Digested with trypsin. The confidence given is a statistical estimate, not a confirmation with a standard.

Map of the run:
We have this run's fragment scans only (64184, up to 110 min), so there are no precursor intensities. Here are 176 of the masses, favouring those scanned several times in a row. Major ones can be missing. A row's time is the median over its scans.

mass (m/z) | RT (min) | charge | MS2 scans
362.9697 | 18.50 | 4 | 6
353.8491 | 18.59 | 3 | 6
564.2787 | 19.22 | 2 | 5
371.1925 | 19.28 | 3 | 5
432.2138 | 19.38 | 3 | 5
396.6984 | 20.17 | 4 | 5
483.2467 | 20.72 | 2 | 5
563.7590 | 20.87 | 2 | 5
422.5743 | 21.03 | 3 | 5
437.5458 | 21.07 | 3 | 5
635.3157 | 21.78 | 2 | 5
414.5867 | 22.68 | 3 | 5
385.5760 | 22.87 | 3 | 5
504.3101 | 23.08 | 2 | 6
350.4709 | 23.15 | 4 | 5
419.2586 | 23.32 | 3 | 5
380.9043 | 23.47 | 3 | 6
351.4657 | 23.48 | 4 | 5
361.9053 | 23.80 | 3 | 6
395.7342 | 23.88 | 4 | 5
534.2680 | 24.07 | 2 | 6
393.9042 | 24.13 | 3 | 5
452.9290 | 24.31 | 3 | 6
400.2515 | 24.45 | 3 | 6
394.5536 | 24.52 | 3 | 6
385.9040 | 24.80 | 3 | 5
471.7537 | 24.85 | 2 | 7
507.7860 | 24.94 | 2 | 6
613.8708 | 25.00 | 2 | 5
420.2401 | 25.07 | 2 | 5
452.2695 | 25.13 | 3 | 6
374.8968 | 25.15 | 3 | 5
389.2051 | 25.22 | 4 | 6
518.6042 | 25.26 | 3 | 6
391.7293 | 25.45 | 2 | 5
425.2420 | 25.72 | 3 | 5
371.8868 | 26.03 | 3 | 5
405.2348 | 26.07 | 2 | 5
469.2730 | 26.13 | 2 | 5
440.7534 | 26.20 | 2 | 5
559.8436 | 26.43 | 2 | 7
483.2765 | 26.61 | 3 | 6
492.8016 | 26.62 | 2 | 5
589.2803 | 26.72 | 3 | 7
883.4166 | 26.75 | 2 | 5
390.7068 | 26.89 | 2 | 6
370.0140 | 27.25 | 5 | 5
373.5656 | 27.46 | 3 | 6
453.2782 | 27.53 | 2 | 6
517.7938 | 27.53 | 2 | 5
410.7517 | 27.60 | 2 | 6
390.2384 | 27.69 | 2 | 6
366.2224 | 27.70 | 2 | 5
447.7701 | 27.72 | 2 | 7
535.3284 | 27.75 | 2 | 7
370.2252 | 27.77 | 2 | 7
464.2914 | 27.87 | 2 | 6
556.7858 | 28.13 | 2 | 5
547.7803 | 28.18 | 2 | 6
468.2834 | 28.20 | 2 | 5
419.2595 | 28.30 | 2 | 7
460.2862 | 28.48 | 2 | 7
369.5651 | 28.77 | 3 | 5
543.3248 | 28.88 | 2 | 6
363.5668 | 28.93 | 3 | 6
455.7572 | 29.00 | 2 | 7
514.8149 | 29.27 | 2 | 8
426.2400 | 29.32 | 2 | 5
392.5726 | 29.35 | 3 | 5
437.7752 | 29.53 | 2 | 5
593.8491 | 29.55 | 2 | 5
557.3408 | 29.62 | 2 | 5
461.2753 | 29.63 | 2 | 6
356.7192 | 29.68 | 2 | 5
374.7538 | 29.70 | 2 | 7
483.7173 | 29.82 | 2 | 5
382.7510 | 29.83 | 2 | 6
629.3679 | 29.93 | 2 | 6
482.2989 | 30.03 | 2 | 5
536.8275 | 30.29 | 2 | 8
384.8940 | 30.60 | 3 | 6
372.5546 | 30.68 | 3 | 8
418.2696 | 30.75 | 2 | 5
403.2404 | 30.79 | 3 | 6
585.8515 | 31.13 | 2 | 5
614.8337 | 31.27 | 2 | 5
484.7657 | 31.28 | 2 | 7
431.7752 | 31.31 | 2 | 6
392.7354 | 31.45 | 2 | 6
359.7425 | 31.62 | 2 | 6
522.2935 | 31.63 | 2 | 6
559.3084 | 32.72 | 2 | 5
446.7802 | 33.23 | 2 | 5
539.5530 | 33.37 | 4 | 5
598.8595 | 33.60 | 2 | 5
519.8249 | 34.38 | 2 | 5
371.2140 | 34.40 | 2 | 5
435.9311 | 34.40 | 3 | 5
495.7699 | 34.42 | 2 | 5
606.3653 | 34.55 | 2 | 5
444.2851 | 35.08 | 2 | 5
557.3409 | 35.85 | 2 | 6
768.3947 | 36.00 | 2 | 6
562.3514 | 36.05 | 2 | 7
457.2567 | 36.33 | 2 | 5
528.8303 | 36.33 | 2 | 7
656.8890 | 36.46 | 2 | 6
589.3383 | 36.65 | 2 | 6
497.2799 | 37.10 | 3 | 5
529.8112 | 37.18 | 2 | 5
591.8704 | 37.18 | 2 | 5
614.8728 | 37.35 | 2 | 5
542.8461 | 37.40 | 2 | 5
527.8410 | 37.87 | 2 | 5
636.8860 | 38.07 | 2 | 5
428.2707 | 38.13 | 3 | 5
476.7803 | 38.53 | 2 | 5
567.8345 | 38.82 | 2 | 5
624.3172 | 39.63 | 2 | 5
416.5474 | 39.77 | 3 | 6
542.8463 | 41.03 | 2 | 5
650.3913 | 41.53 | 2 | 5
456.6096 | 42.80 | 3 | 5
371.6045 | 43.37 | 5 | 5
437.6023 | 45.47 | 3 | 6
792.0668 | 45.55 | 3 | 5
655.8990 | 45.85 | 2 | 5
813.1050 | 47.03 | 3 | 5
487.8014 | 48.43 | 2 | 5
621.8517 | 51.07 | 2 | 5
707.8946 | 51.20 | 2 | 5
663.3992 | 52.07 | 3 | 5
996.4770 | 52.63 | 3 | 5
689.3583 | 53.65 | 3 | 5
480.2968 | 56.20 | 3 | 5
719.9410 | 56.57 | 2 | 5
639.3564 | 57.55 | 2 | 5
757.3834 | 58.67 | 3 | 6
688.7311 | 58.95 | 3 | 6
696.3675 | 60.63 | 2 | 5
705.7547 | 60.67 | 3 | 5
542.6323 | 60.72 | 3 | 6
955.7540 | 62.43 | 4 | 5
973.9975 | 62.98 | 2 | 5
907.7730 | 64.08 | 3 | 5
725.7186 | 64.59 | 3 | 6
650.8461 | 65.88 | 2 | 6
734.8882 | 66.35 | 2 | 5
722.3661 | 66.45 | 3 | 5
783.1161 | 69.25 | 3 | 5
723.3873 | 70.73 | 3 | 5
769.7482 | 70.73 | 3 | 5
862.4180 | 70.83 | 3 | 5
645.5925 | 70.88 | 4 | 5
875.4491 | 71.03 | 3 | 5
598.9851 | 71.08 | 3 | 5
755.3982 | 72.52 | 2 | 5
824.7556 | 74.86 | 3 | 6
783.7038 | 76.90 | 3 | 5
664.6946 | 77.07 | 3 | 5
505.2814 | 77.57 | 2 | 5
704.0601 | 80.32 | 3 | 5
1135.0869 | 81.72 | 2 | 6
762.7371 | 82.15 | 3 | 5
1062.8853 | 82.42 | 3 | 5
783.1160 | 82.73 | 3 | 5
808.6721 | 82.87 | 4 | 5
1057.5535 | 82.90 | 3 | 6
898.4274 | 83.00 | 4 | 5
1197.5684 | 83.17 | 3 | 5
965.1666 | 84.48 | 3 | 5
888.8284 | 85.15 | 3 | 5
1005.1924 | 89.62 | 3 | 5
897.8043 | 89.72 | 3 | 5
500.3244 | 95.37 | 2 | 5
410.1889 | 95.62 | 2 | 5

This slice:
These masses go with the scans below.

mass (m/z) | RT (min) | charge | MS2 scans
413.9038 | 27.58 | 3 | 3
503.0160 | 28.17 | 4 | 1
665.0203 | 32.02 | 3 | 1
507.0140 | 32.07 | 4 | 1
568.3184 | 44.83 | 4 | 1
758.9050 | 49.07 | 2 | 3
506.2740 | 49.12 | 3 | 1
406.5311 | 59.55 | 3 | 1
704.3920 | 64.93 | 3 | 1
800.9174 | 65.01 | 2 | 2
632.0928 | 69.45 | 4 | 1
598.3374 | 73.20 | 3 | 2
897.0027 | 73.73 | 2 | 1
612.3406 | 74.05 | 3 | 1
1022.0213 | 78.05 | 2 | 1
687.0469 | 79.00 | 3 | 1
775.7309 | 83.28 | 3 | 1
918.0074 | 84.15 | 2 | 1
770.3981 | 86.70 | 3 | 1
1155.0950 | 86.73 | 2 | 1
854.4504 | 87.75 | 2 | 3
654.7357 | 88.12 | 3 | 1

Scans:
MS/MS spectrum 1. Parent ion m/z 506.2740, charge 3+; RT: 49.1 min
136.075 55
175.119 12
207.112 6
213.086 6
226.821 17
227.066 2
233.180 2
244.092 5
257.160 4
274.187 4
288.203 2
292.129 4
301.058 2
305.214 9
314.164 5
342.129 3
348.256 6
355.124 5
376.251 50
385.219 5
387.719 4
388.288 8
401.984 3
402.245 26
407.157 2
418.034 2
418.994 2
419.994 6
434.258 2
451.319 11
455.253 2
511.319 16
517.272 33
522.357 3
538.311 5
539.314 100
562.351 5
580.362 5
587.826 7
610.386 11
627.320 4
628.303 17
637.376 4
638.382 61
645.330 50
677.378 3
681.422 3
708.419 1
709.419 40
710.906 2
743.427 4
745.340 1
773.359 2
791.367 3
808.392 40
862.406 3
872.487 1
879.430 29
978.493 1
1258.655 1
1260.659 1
Fragment ions: 175.119 y1, 274.187 y2, 402.245 y3, 517.272 y4, 645.330 y5, 808.392 y6, 879.430 y7, 978.493 y8, 376.251 b1, 539.314 b2, 638.382 b3, 709.419 b4, 872.487 b5, 257.160 y2-17, 385.219 y3-17, 627.320 y5-18, 628.303 y5-17, 314.164 y5-18^2, 791.367 y6-17, 862.406 y7-17, 348.256 a1, 511.319 a2, 610.386 a3, 681.422 a4, 244.092 QD internal, 292.129 YQ internal, 407.157 YQD internal, 136.075 immonium Y, 305.214 cleaved tag
Best match: [TMTpro]-AYVAYQDQVR
Assignment confidence: confident

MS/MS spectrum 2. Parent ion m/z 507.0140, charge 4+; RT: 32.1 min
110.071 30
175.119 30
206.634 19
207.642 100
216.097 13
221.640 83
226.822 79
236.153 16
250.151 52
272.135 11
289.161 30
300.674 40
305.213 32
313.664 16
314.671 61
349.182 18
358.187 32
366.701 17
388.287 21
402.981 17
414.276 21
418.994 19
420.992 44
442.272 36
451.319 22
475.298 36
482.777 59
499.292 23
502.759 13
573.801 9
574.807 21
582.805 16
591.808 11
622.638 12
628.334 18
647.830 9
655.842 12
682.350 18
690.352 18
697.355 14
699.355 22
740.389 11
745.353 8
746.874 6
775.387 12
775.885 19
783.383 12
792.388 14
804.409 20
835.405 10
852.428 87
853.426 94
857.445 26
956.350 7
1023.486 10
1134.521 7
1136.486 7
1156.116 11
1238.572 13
Fragment ions: 175.119 y1, 289.161 y2, 482.777 y5^2, 591.808 y6^2, 655.842 y7^2, 699.355 y8^2, 792.388 y10^2, 442.272 b1, 221.640 b1^2, 499.292 b2, 250.151 b2^2, 628.334 b3, 314.671 b3^2, 358.187 b4^2, 272.135 y2-17, 582.805 y6-18^2, 690.352 y8-18^2, 783.383 y10-18^2, 697.355 b4-18, 349.182 b4-18^2, 414.276 a1, 502.759 p-17^4, 216.097 SQ internal, 110.071 immonium H, 305.213 cleaved tag
Best match: [TMTpro]-HGESQW[Dioxidation]NK[TMTpro]ENR
Assignment confidence: fairly confident

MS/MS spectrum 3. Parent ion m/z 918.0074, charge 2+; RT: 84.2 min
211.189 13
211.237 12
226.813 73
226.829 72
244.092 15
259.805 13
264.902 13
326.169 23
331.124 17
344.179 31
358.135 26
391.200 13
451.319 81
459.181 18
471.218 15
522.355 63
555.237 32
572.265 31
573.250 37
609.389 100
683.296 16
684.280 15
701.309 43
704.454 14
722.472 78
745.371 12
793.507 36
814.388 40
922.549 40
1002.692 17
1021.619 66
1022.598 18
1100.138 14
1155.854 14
Fragment ions: 451.319 y1, 522.355 y2, 609.389 y3, 722.472 y4, 793.507 y5, 922.549 y6, 1021.619 y7, 344.179 b3, 573.250 b5, 701.309 b6, 814.388 b7, 704.454 y4-18, 326.169 b3-18, 555.237 b5-18, 683.296 b6-18, 684.280 b6-17, 244.092 DQ internal, 331.124 TND internal, 358.135 NDQ internal, 459.181 TNDQ internal, 471.218 NDQI internal
Best match: [Acetyl]-SLTNDQIVEALSAK[TMTpro]
Assignment confidence: confident

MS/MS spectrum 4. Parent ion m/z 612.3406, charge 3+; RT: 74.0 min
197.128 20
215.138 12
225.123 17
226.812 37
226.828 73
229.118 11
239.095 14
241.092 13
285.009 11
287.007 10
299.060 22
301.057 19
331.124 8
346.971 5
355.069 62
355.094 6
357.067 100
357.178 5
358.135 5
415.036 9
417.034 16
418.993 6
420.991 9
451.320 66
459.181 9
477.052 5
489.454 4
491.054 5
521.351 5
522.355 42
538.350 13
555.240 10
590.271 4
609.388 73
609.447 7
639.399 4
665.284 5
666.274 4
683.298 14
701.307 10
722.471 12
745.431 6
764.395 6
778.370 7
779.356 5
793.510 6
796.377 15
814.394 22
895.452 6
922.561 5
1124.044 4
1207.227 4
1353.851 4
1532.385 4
The same neutral mass as scan 3, at another charge, but 10 min earlier. Shared peaks include scan 3's b6, b7, y1, y2, y3, y4 and y5.
Fragment ions: 451.320 y1, 522.355 y2, 609.388 y3, 722.471 y4, 793.510 y5, 701.307 b6, 814.394 b7, 225.123 b2-18, 555.240 b5-18, 683.298 b6-18, 796.377 b7-18, 895.452 b8-18, 215.138 a2, 331.124 TND internal, 357.178 DQI internal, 358.135 NDQ internal, 459.181 TNDQ internal
Best match: [Acetyl]-SLTNDQIVEALSAK[TMTpro]
Assignment confidence: confident

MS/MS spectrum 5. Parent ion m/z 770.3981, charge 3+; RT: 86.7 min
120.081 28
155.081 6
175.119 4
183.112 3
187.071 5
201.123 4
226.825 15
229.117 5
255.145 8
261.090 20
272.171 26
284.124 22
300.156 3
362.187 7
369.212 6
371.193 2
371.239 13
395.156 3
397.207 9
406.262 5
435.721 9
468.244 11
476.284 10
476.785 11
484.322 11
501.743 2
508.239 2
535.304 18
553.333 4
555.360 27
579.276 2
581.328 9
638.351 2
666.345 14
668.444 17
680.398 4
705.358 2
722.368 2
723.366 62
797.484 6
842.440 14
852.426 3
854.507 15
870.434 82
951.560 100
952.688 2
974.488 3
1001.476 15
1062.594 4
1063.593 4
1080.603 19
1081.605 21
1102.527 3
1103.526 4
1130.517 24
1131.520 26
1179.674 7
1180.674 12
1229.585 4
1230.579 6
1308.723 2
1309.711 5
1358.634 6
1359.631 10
Fragment ions: 175.119 y1, 272.171 y2, 371.239 y3, 484.322 y4, 555.360 y5, 668.444 y6, 797.484 y7, 854.507 y8, 951.560 y9, 476.284 y9^2, 1080.603 y10, 1179.674 y11, 1308.723 y12, 406.262 b1, 535.304 b2, 666.345 b3, 723.366 b4, 870.434 b5, 1001.476 b6, 1130.517 b7, 1229.585 b8, 1358.634 b9, 255.145 y2-17, 1062.594 y10-18, 705.358 b4-18, 852.426 b5-18, 638.351 a3, 842.440 a5, 1102.527 a7, 155.081 PG internal, 187.071 GE internal, 201.123 EV-28 internal, 229.117 EV internal, 261.090 EM internal, 284.124 EPG internal, 300.156 GEI internal, 371.193 GEIA internal, 397.207 PGEI internal, 468.244 PGEIA internal, 581.328 PGEIAL internal, 120.081 immonium F, 476.785 y9^2 M+1, 1063.593 y10-18 M+1, 1081.605 y10 M+1, 1131.520 b7 M+1, 1230.579 b8 M+1
Best match: [TMTpro]-TEMGFMEVEPGEIALVPR
Assignment confidence: confident

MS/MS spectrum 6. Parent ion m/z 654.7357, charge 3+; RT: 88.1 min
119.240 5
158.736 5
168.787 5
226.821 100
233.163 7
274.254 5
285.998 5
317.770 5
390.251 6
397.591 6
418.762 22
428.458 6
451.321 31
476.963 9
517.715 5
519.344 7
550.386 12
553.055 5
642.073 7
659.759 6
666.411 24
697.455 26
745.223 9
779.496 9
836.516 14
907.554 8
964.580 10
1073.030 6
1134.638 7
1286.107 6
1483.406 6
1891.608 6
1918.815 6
Fragment ions: 451.321 y1, 550.386 y2, 697.455 y3, 519.344 b2, 666.411 b3, 779.496 b4, 836.516 b5, 907.554 b6, 964.580 b7, 1134.638 b9-18
Best match: [TMTpro]-ITFIGAGSTIFVK[TMTpro]
Assignment confidence: confident

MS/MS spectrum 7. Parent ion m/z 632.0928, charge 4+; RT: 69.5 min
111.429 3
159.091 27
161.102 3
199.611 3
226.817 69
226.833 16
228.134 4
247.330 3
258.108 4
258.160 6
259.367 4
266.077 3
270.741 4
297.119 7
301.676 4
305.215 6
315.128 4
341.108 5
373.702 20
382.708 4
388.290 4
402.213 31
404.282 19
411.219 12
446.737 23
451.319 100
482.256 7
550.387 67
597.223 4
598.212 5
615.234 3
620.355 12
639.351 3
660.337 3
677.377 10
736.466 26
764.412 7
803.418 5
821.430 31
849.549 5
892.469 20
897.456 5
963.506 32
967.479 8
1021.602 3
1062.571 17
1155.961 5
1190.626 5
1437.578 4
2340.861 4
Fragment ions: 451.319 y1, 550.387 y2, 736.466 y3, 849.549 y4, 1021.602 y6, 404.282 b1, 620.355 b3, 677.377 b4, 764.412 b5, 821.430 b6, 892.469 b7, 963.506 b8, 1062.571 b9, 1190.626 b10, 803.418 b6-18, 228.134 VQ internal, 258.108 QE internal, 297.119 QEG-18 internal, 315.128 QEG internal, 159.091 immonium W, 305.215 cleaved tag
Best match: [TMTpro]-VTDGSGAAVQEGQGDLWVK[TMTpro]
Assignment confidence: confident

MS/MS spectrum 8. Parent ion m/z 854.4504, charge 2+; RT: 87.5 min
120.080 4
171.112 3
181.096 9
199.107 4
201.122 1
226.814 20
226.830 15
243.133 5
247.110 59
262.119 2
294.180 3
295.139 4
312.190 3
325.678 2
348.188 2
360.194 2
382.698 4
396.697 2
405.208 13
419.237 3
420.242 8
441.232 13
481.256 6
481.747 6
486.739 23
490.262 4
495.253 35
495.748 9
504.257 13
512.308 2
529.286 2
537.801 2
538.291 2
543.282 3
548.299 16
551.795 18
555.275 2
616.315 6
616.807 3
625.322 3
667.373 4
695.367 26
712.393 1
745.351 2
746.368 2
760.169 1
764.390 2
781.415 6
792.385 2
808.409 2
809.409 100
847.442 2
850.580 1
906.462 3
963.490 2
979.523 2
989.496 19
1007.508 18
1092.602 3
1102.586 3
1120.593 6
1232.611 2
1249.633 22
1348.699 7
Fragment ions: 247.110 y2, 360.194 y3, 420.242 b1, 548.299 b2, 695.367 b3, 809.409 b4, 906.462 b5, 1007.508 b6, 1120.593 b7, 1249.633 b8, 1348.699 b9, 792.385 b4-17, 989.496 b6-18, 1102.586 b7-18, 1232.611 b8-17, 667.373 a3, 781.415 a4, 1092.602 a7, 171.112 PT-28 internal, 181.096 PT-18 internal, 199.107 PT internal, 243.133 IE internal, 262.119 FN internal, 294.180 PTI-18 internal, 312.190 PTI internal, 441.232 PTIE internal, 120.080 immonium F
Best match: [TMTpro]-DQFNPTIEVIPM
Assignment confidence: confident

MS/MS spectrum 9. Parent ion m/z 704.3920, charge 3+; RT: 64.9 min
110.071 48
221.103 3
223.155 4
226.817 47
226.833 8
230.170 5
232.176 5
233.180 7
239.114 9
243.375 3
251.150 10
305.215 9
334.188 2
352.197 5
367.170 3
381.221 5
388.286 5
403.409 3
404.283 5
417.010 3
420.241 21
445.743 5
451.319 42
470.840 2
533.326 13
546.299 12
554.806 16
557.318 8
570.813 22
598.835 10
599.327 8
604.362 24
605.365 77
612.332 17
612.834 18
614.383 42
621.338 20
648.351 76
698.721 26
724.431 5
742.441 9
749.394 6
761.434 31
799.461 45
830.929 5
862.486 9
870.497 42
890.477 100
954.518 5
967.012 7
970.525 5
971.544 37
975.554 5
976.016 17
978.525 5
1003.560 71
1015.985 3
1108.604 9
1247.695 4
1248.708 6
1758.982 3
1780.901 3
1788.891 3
Fragment ions: 451.319 y1, 614.383 y2, 742.441 y3, 799.461 y4, 870.497 y5, 971.544 y6, 1108.604 y7, 554.806 y7^2, 420.241 b1, 533.326 b2, 648.351 b3, 761.434 b4, 890.477 b5, 1003.560 b6, 570.813 b7^2, 621.338 b8^2, 749.394 b11^2, 830.929 b12^2, 724.431 y3-18, 954.518 y6-17, 612.332 b8-18^2, 862.486 a5, 698.721 p-17^3, 221.103 HT-18 internal, 223.155 LH-28 internal, 239.114 HT internal, 251.150 LH internal, 334.188 LHT-18 internal, 352.197 LHT internal, 367.170 HTAG internal, 110.071 immonium H, 305.215 cleaved tag, 612.834 b8-18^2 M+1
Best match: [TMTpro]-DIDIELHTAGQYK[TMTpro]
Assignment confidence: confident

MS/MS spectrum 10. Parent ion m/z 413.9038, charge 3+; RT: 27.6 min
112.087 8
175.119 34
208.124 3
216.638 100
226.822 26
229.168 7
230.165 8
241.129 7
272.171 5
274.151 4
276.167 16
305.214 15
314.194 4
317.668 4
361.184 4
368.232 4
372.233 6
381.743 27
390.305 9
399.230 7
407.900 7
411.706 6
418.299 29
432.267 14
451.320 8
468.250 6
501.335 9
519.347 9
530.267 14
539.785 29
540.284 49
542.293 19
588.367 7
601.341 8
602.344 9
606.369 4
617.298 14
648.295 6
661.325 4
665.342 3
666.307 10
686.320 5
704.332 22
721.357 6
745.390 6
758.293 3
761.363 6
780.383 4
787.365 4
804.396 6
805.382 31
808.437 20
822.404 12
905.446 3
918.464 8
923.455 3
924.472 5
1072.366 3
Fragment ions: 175.119 y1, 432.267 y3, 216.638 y3^2, 274.151 y4^2, 317.668 y5^2, 721.357 y6, 361.184 y6^2, 822.404 y7, 411.706 y7^2, 418.299 b1, 519.347 b2, 808.437 b5, 314.194 y2-17, 208.124 y3-17^2, 530.267 y4-17, 617.298 y5-17, 704.332 y6-17, 804.396 y7-18, 805.382 y7-17, 501.335 b2-18, 588.367 b3-18, 390.305 a1, 407.900 p-18^3, 112.087 immonium R-17, 305.214 cleaved tag
Best match: [TMTpro]-LTSSDTRR
Assignment confidence: confident

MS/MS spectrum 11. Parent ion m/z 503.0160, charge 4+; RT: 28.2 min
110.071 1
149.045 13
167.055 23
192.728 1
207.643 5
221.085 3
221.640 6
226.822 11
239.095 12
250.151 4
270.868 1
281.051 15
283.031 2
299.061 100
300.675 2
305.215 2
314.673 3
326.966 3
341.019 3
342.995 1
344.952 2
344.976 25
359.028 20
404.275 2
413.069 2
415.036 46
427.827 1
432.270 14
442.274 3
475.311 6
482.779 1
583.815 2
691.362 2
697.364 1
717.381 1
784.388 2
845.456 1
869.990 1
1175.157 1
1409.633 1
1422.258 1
Fragment ions: 482.779 y5^2, 583.815 y6^2, 691.362 y8^2, 784.388 y10^2, 442.274 b1, 221.640 b1^2, 250.151 b2^2, 314.673 b3^2, 697.364 b4-18, 110.071 immonium H, 305.215 cleaved tag
Best match: [TMTpro]-HGESQW[Oxidation]NK[TMTpro]ENR
Assignment confidence: tentative

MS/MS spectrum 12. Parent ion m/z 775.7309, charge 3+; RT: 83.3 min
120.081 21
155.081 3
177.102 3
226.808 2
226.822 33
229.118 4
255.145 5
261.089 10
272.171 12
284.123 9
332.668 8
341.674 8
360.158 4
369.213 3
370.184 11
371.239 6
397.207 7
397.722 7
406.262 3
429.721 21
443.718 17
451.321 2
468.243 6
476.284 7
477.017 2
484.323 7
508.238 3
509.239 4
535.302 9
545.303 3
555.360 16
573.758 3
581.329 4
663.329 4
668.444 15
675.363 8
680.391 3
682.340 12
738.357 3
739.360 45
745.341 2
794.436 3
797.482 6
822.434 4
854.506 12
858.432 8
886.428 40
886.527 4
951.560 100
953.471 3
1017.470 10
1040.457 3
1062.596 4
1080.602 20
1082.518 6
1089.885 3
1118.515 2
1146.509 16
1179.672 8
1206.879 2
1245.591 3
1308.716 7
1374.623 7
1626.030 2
Compared with scan 5, this peptide measures about 16.00 Da heavier. The peaks in common include scan 5's y6, y7, y8, y9, y9^2, y10, y11 and y12. Shifted by that mass: scan 5's b3 to 682.340, b4 to 739.360, b5 to 886.428, b6 to 1017.470, b7 to 1146.509.
Fragment ions: 272.171 y2, 371.239 y3, 484.323 y4, 555.360 y5, 668.444 y6, 797.482 y7, 854.506 y8, 951.560 y9, 476.284 y9^2, 1080.602 y10, 1179.672 y11, 1308.716 y12, 406.262 b1, 535.302 b2, 682.340 b3, 739.360 b4, 886.428 b5, 1017.470 b6, 1146.509 b7, 1374.623 b9, 255.145 y2-17, 1062.596 y10-18, 581.329 y11-18^2, 675.363 b4-64, 822.434 b5-64, 953.471 b6-64, 1082.518 b7-64, 858.432 a5, 1118.515 a7, 155.081 PG internal, 229.118 EV internal, 261.089 ME internal, 284.123 EPG internal, 360.158 MEV internal, 397.207 PGEI internal, 468.243 PGEIA internal, 120.081 immonium F
Best match: [TMTpro]-TEM[Oxidation]GFMEVEPGEIALVPR
Assignment confidence: confident

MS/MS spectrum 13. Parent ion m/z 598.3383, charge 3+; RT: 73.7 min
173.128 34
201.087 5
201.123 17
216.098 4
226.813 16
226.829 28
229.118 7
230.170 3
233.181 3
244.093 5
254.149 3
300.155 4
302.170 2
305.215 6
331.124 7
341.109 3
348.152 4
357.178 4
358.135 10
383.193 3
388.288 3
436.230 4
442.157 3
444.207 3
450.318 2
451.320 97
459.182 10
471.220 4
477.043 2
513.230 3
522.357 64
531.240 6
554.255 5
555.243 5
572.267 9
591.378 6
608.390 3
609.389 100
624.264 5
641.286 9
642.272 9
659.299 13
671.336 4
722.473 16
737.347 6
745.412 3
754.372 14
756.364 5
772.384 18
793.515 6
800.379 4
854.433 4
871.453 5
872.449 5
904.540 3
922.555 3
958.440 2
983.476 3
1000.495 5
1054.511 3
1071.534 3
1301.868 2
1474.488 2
Compared with scan 4, this peptide measures about 42.01 Da lighter. Recurring here: scan 4's y1, y2, y3, y4 and y5. Moved by the same mass: that scan's b6 to 659.299, b7 to 772.384.
Fragment ions: 451.320 y1, 522.357 y2, 609.389 y3, 722.473 y4, 793.515 y5, 922.555 y6, 201.123 b2, 302.170 b3, 531.240 b5, 659.299 b6, 772.384 b7, 871.453 b8, 1000.495 b9, 1071.534 b10, 591.378 y3-18, 904.540 y6-18, 513.230 b5-18, 641.286 b6-18, 642.272 b6-17, 754.372 b7-18, 854.433 b8-17, 983.476 b9-17, 1054.511 b10-17, 173.128 a2, 201.087 EA internal, 216.098 TN internal, 229.118 VE internal, 244.093 DQ internal, 300.155 VEA internal, 331.124 TND internal, 357.178 DQI internal, 358.135 NDQ internal, 444.207 LTND internal, 459.182 TNDQ internal, 471.220 NDQI internal, 305.215 cleaved tag, 872.449 b8 M+1
Best match: SLTNDQIVEALSAK[TMTpro]
Assignment confidence: confident

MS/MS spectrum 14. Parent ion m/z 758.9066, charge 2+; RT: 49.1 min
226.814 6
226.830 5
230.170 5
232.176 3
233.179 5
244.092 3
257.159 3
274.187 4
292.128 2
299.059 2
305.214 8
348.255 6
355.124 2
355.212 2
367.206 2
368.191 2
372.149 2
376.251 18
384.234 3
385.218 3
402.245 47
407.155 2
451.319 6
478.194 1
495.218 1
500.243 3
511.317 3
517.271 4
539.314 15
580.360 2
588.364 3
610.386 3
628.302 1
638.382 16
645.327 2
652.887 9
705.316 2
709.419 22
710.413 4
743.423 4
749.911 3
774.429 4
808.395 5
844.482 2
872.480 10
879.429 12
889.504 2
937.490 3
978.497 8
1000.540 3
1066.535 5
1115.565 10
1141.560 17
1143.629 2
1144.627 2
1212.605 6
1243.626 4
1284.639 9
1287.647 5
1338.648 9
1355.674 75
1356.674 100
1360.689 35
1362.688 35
The same neutral mass as scan 1, in a different charge state and at about the same time. The peaks in common include that scan's b5, y2, y3, y4, y5, y6, y7 and y8.
Fragment ions: 274.187 y2, 402.245 y3, 517.271 y4, 645.327 y5, 808.395 y6, 879.429 y7, 978.497 y8, 1141.560 y9, 376.251 b1, 539.314 b2, 638.382 b3, 709.419 b4, 872.480 b5, 1000.540 b6, 1115.565 b7, 1243.626 b8, 257.159 y2-17, 384.234 y3-18, 385.218 y3-17, 500.243 y4-17, 628.302 y5-17, 348.255 a1, 511.317 a2, 610.386 a3, 844.482 a5, 372.149 QDQ internal, 407.155 YQD internal, 478.194 AYQD internal, 305.214 cleaved tag
Best match: [TMTpro]-AYVAYQDQVR
Assignment confidence: confident

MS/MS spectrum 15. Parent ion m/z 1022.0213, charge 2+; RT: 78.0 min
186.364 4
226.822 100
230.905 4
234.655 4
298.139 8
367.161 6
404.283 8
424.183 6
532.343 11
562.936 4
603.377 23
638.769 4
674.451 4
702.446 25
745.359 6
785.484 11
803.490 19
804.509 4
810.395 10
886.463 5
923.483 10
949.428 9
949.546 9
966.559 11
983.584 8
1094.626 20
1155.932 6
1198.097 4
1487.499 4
Fragment ions: 949.428 y9, 404.283 b1, 532.343 b2, 603.377 b3, 702.446 b4, 803.490 b5, 966.559 b6, 1094.626 b7, 785.484 b5-18, 674.451 a4, 298.139 PEA internal
Best match: [TMTpro]-VQAVTYQPEASGNFDL
Assignment confidence: fairly confident

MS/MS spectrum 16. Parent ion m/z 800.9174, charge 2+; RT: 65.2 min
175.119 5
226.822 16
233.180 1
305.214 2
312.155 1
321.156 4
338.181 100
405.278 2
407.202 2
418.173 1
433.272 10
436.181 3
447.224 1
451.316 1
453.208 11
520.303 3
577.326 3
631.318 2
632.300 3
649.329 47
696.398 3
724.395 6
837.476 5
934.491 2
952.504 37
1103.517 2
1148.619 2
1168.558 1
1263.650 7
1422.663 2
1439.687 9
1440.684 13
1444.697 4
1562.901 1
Fragment ions: 175.119 y1, 338.181 y2, 453.208 y3, 649.329 y5, 1168.558 y10, 433.272 b1, 520.303 b2, 577.326 b3, 724.395 b4, 837.476 b5, 952.504 b6, 1148.619 b8, 1263.650 b9, 321.156 y2-17, 436.181 y3-17, 632.300 y5-17, 934.491 b6-18, 405.278 a1, 696.398 a4, 312.155 DPV internal, 305.214 cleaved tag
Best match: [TMTpro]-QSGFLDPVN[Deamidated]YR
Assignment confidence: confident

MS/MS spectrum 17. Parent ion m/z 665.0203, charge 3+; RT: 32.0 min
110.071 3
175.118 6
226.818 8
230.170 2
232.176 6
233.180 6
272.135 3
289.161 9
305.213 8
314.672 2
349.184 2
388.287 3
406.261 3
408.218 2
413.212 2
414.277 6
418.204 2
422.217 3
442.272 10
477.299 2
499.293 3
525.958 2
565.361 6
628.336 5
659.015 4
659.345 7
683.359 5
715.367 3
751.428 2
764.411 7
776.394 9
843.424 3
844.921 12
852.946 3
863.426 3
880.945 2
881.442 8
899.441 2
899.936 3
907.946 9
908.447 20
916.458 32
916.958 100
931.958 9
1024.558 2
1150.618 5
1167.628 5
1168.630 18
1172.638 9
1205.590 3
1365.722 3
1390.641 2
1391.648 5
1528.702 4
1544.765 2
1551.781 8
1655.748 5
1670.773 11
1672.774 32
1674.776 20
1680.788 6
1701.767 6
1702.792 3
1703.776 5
Against scan 2, the neutral mass is about 31.99 Da lighter. Shared peaks include scan 2's b1, b2, b3, b3^2, y1 and y2. Moved by the same mass, divided by the ion's charge: that scan's y8^2 to 683.359, y10^2 to 776.394.
Fragment ions: 175.118 y1, 289.161 y2, 418.204 y3, 1150.618 y6, 1365.722 y8, 683.359 y8^2, 1551.781 y10, 776.394 y10^2, 442.272 b1, 499.293 b2, 628.336 b3, 314.672 b3^2, 715.367 b4, 843.424 b5, 422.217 b5^2, 852.946 b9^2, 272.135 y2-17, 349.184 b4-18^2, 413.212 b5-18^2, 414.277 a1, 659.015 p-18^3, 659.345 p-17^3, 110.071 immonium H, 305.213 cleaved tag
Best match: [TMTpro]-HGESQWNK[TMTpro]ENR
Assignment confidence: confident

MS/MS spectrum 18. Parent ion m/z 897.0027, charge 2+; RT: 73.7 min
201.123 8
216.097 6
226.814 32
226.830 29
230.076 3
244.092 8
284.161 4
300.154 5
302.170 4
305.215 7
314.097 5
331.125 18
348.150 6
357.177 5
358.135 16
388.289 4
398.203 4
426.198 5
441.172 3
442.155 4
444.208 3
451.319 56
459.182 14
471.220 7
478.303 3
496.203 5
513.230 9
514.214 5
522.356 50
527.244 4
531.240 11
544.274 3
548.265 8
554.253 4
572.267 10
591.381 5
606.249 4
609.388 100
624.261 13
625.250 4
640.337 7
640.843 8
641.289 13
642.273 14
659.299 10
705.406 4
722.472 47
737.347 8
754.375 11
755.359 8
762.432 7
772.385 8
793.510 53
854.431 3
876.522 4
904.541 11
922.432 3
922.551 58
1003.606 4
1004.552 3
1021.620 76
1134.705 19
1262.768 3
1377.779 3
The same neutral mass as scan 13, in a different charge state and at about the same time. The peaks in common include that scan's b6, b7, y1, y2, y3, y4, y5 and y6.
Fragment ions: 451.319 y1, 522.356 y2, 609.388 y3, 722.472 y4, 793.510 y5, 922.551 y6, 1021.620 y7, 1134.705 y8, 1262.768 y9, 1377.779 y10, 201.123 b2, 302.170 b3, 531.240 b5, 659.299 b6, 772.385 b7, 591.381 y3-18, 904.541 y6-18, 1003.606 y7-18, 284.161 b3-18, 398.203 b4-18, 513.230 b5-18, 514.214 b5-17, 641.289 b6-18, 642.273 b6-17, 754.375 b7-18, 755.359 b7-17, 854.431 b8-17, 216.097 TN internal, 230.076 ND internal, 244.092 DQ internal, 300.154 VEA internal, 331.125 TND internal, 357.177 DQI internal, 358.135 NDQ internal, 444.208 LTND internal, 459.182 TNDQ internal, 471.220 NDQI internal, 305.215 cleaved tag
Best match: SLTNDQIVEALSAK[TMTpro]
Assignment confidence: confident

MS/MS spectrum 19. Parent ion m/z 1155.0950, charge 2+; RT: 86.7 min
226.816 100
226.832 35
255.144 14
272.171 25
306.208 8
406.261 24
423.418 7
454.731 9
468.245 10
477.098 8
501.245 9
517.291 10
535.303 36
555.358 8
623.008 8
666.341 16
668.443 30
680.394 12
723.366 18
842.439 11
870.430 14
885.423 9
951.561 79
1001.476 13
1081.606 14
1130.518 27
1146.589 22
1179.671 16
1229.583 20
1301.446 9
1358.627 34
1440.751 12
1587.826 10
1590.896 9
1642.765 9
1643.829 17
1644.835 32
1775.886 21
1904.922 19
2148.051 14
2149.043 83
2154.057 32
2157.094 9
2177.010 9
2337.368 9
Same neutral mass as scan 5, in a different charge state and at about the same time. Recurring here: scan 5's b7, b8, b9, y2, y5, y6, y9 and y11.
Fragment ions: 272.171 y2, 555.358 y5, 668.443 y6, 951.561 y9, 1179.671 y11, 1643.829 y15, 406.261 b1, 535.303 b2, 666.341 b3, 723.366 b4, 870.430 b5, 1001.476 b6, 1130.518 b7, 1229.583 b8, 1358.627 b9, 255.144 y2-17, 517.291 b2-18, 842.439 a5, 1146.589 p-17^2, 468.245 PGEIA internal, 1644.835 y15 M+1
Best match: [TMTpro]-TEMGFMEVEPGEIALVPR
Assignment confidence: confident

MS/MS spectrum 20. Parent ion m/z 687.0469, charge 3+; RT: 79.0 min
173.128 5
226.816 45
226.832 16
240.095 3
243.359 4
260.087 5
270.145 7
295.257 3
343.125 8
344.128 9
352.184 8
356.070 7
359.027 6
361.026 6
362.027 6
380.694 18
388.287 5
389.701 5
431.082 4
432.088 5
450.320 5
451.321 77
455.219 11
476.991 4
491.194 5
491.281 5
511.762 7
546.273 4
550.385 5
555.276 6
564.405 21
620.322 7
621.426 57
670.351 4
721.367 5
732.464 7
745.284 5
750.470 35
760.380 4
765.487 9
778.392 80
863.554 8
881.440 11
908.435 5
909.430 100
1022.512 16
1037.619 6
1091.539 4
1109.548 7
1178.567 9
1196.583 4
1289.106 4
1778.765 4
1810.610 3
Fragment ions: 451.321 y1, 564.405 y2, 621.426 y3, 750.470 y4, 863.554 y5, 1037.619 y7, 491.281 b2, 620.322 b3, 721.367 b4, 778.392 b5, 909.430 b6, 1022.512 b7, 1109.548 b8, 1196.583 b9, 732.464 y4-18, 760.380 b5-18, 1091.539 b8-18, 1178.567 b9-18, 881.440 a6
Best match: [TMTpro]-GEETGMISSLEGLK[TMTpro]
Assignment confidence: confident

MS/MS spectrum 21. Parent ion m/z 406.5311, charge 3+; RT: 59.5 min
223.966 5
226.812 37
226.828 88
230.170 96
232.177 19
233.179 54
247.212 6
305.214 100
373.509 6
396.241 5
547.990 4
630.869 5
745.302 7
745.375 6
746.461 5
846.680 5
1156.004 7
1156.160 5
Fragment ions: nothing assigned
Best match: unidentified

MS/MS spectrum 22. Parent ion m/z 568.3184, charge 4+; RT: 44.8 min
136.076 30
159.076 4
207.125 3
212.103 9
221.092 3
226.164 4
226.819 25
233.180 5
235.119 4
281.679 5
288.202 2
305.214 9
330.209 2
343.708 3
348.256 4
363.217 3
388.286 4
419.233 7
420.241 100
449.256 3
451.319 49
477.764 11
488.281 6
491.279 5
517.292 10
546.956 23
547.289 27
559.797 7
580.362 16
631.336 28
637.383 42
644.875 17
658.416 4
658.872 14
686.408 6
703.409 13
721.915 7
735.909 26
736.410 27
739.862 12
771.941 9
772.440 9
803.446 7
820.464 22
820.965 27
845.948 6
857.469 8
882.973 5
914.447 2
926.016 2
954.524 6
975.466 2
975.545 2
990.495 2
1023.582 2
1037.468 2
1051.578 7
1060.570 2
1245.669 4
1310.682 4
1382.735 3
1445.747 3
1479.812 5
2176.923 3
Fragment ions: 451.319 y1, 226.164 y1^2, 580.362 y2, 637.383 y3, 857.469 y5, 954.524 y6, 477.764 y6^2, 703.409 y10^2, 771.941 y11^2, 820.464 y12^2, 926.016 y14^2, 420.241 b1, 517.292 b2, 631.336 b3, 658.872 b9^2, 735.909 b11^2, 845.948 b13^2, 281.679 y2-18^2, 644.875 y9-18^2, 207.125 PH-28 internal, 212.103 PN internal, 221.092 GY internal, 235.119 PH internal, 686.408 PHVRPV internal, 136.076 immonium Y, 305.214 cleaved tag, 736.410 b11^2 M+1, 772.440 y11^2 M+1, 820.965 y12^2 M+1
Best match: [TMTpro]-DPNPHVRPVPGYGEK[TMTpro]
Assignment confidence: confident

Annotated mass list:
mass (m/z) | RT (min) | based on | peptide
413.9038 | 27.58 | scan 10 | [TMTpro]-LTSSDTRR
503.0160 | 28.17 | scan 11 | [TMTpro]-HGESQW[Oxidation]NK[TMTpro]ENR (only a guess)
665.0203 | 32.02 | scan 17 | [TMTpro]-HGESQWNK[TMTpro]ENR
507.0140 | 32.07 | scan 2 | [TMTpro]-HGESQW[Dioxidation]NK[TMTpro]ENR
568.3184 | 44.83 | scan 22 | [TMTpro]-DPNPHVRPVPGYGEK[TMTpro]
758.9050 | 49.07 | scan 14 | [TMTpro]-AYVAYQDQVR
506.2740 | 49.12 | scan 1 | [TMTpro]-AYVAYQDQVR
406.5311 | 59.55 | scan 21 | unlabelled
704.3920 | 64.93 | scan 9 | [TMTpro]-DIDIELHTAGQYK[TMTpro]
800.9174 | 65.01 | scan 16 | [TMTpro]-QSGFLDPVN[Deamidated]YR
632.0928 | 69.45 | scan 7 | [TMTpro]-VTDGSGAAVQEGQGDLWVK[TMTpro]
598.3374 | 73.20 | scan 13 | SLTNDQIVEALSAK[TMTpro]
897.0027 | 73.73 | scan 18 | SLTNDQIVEALSAK[TMTpro]
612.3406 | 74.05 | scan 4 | [Acetyl]-SLTNDQIVEALSAK[TMTpro]
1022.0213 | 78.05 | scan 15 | [TMTpro]-VQAVTYQPEASGNFDL
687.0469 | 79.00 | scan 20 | [TMTpro]-GEETGMISSLEGLK[TMTpro]
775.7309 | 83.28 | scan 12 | [TMTpro]-TEM[Oxidation]GFMEVEPGEIALVPR
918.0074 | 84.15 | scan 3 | [Acetyl]-SLTNDQIVEALSAK[TMTpro]
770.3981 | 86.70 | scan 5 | [TMTpro]-TEMGFMEVEPGEIALVPR
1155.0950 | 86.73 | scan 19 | [TMTpro]-TEMGFMEVEPGEIALVPR
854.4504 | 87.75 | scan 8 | [TMTpro]-DQFNPTIEVIPM
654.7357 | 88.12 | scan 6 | [TMTpro]-ITFIGAGSTIFVK[TMTpro]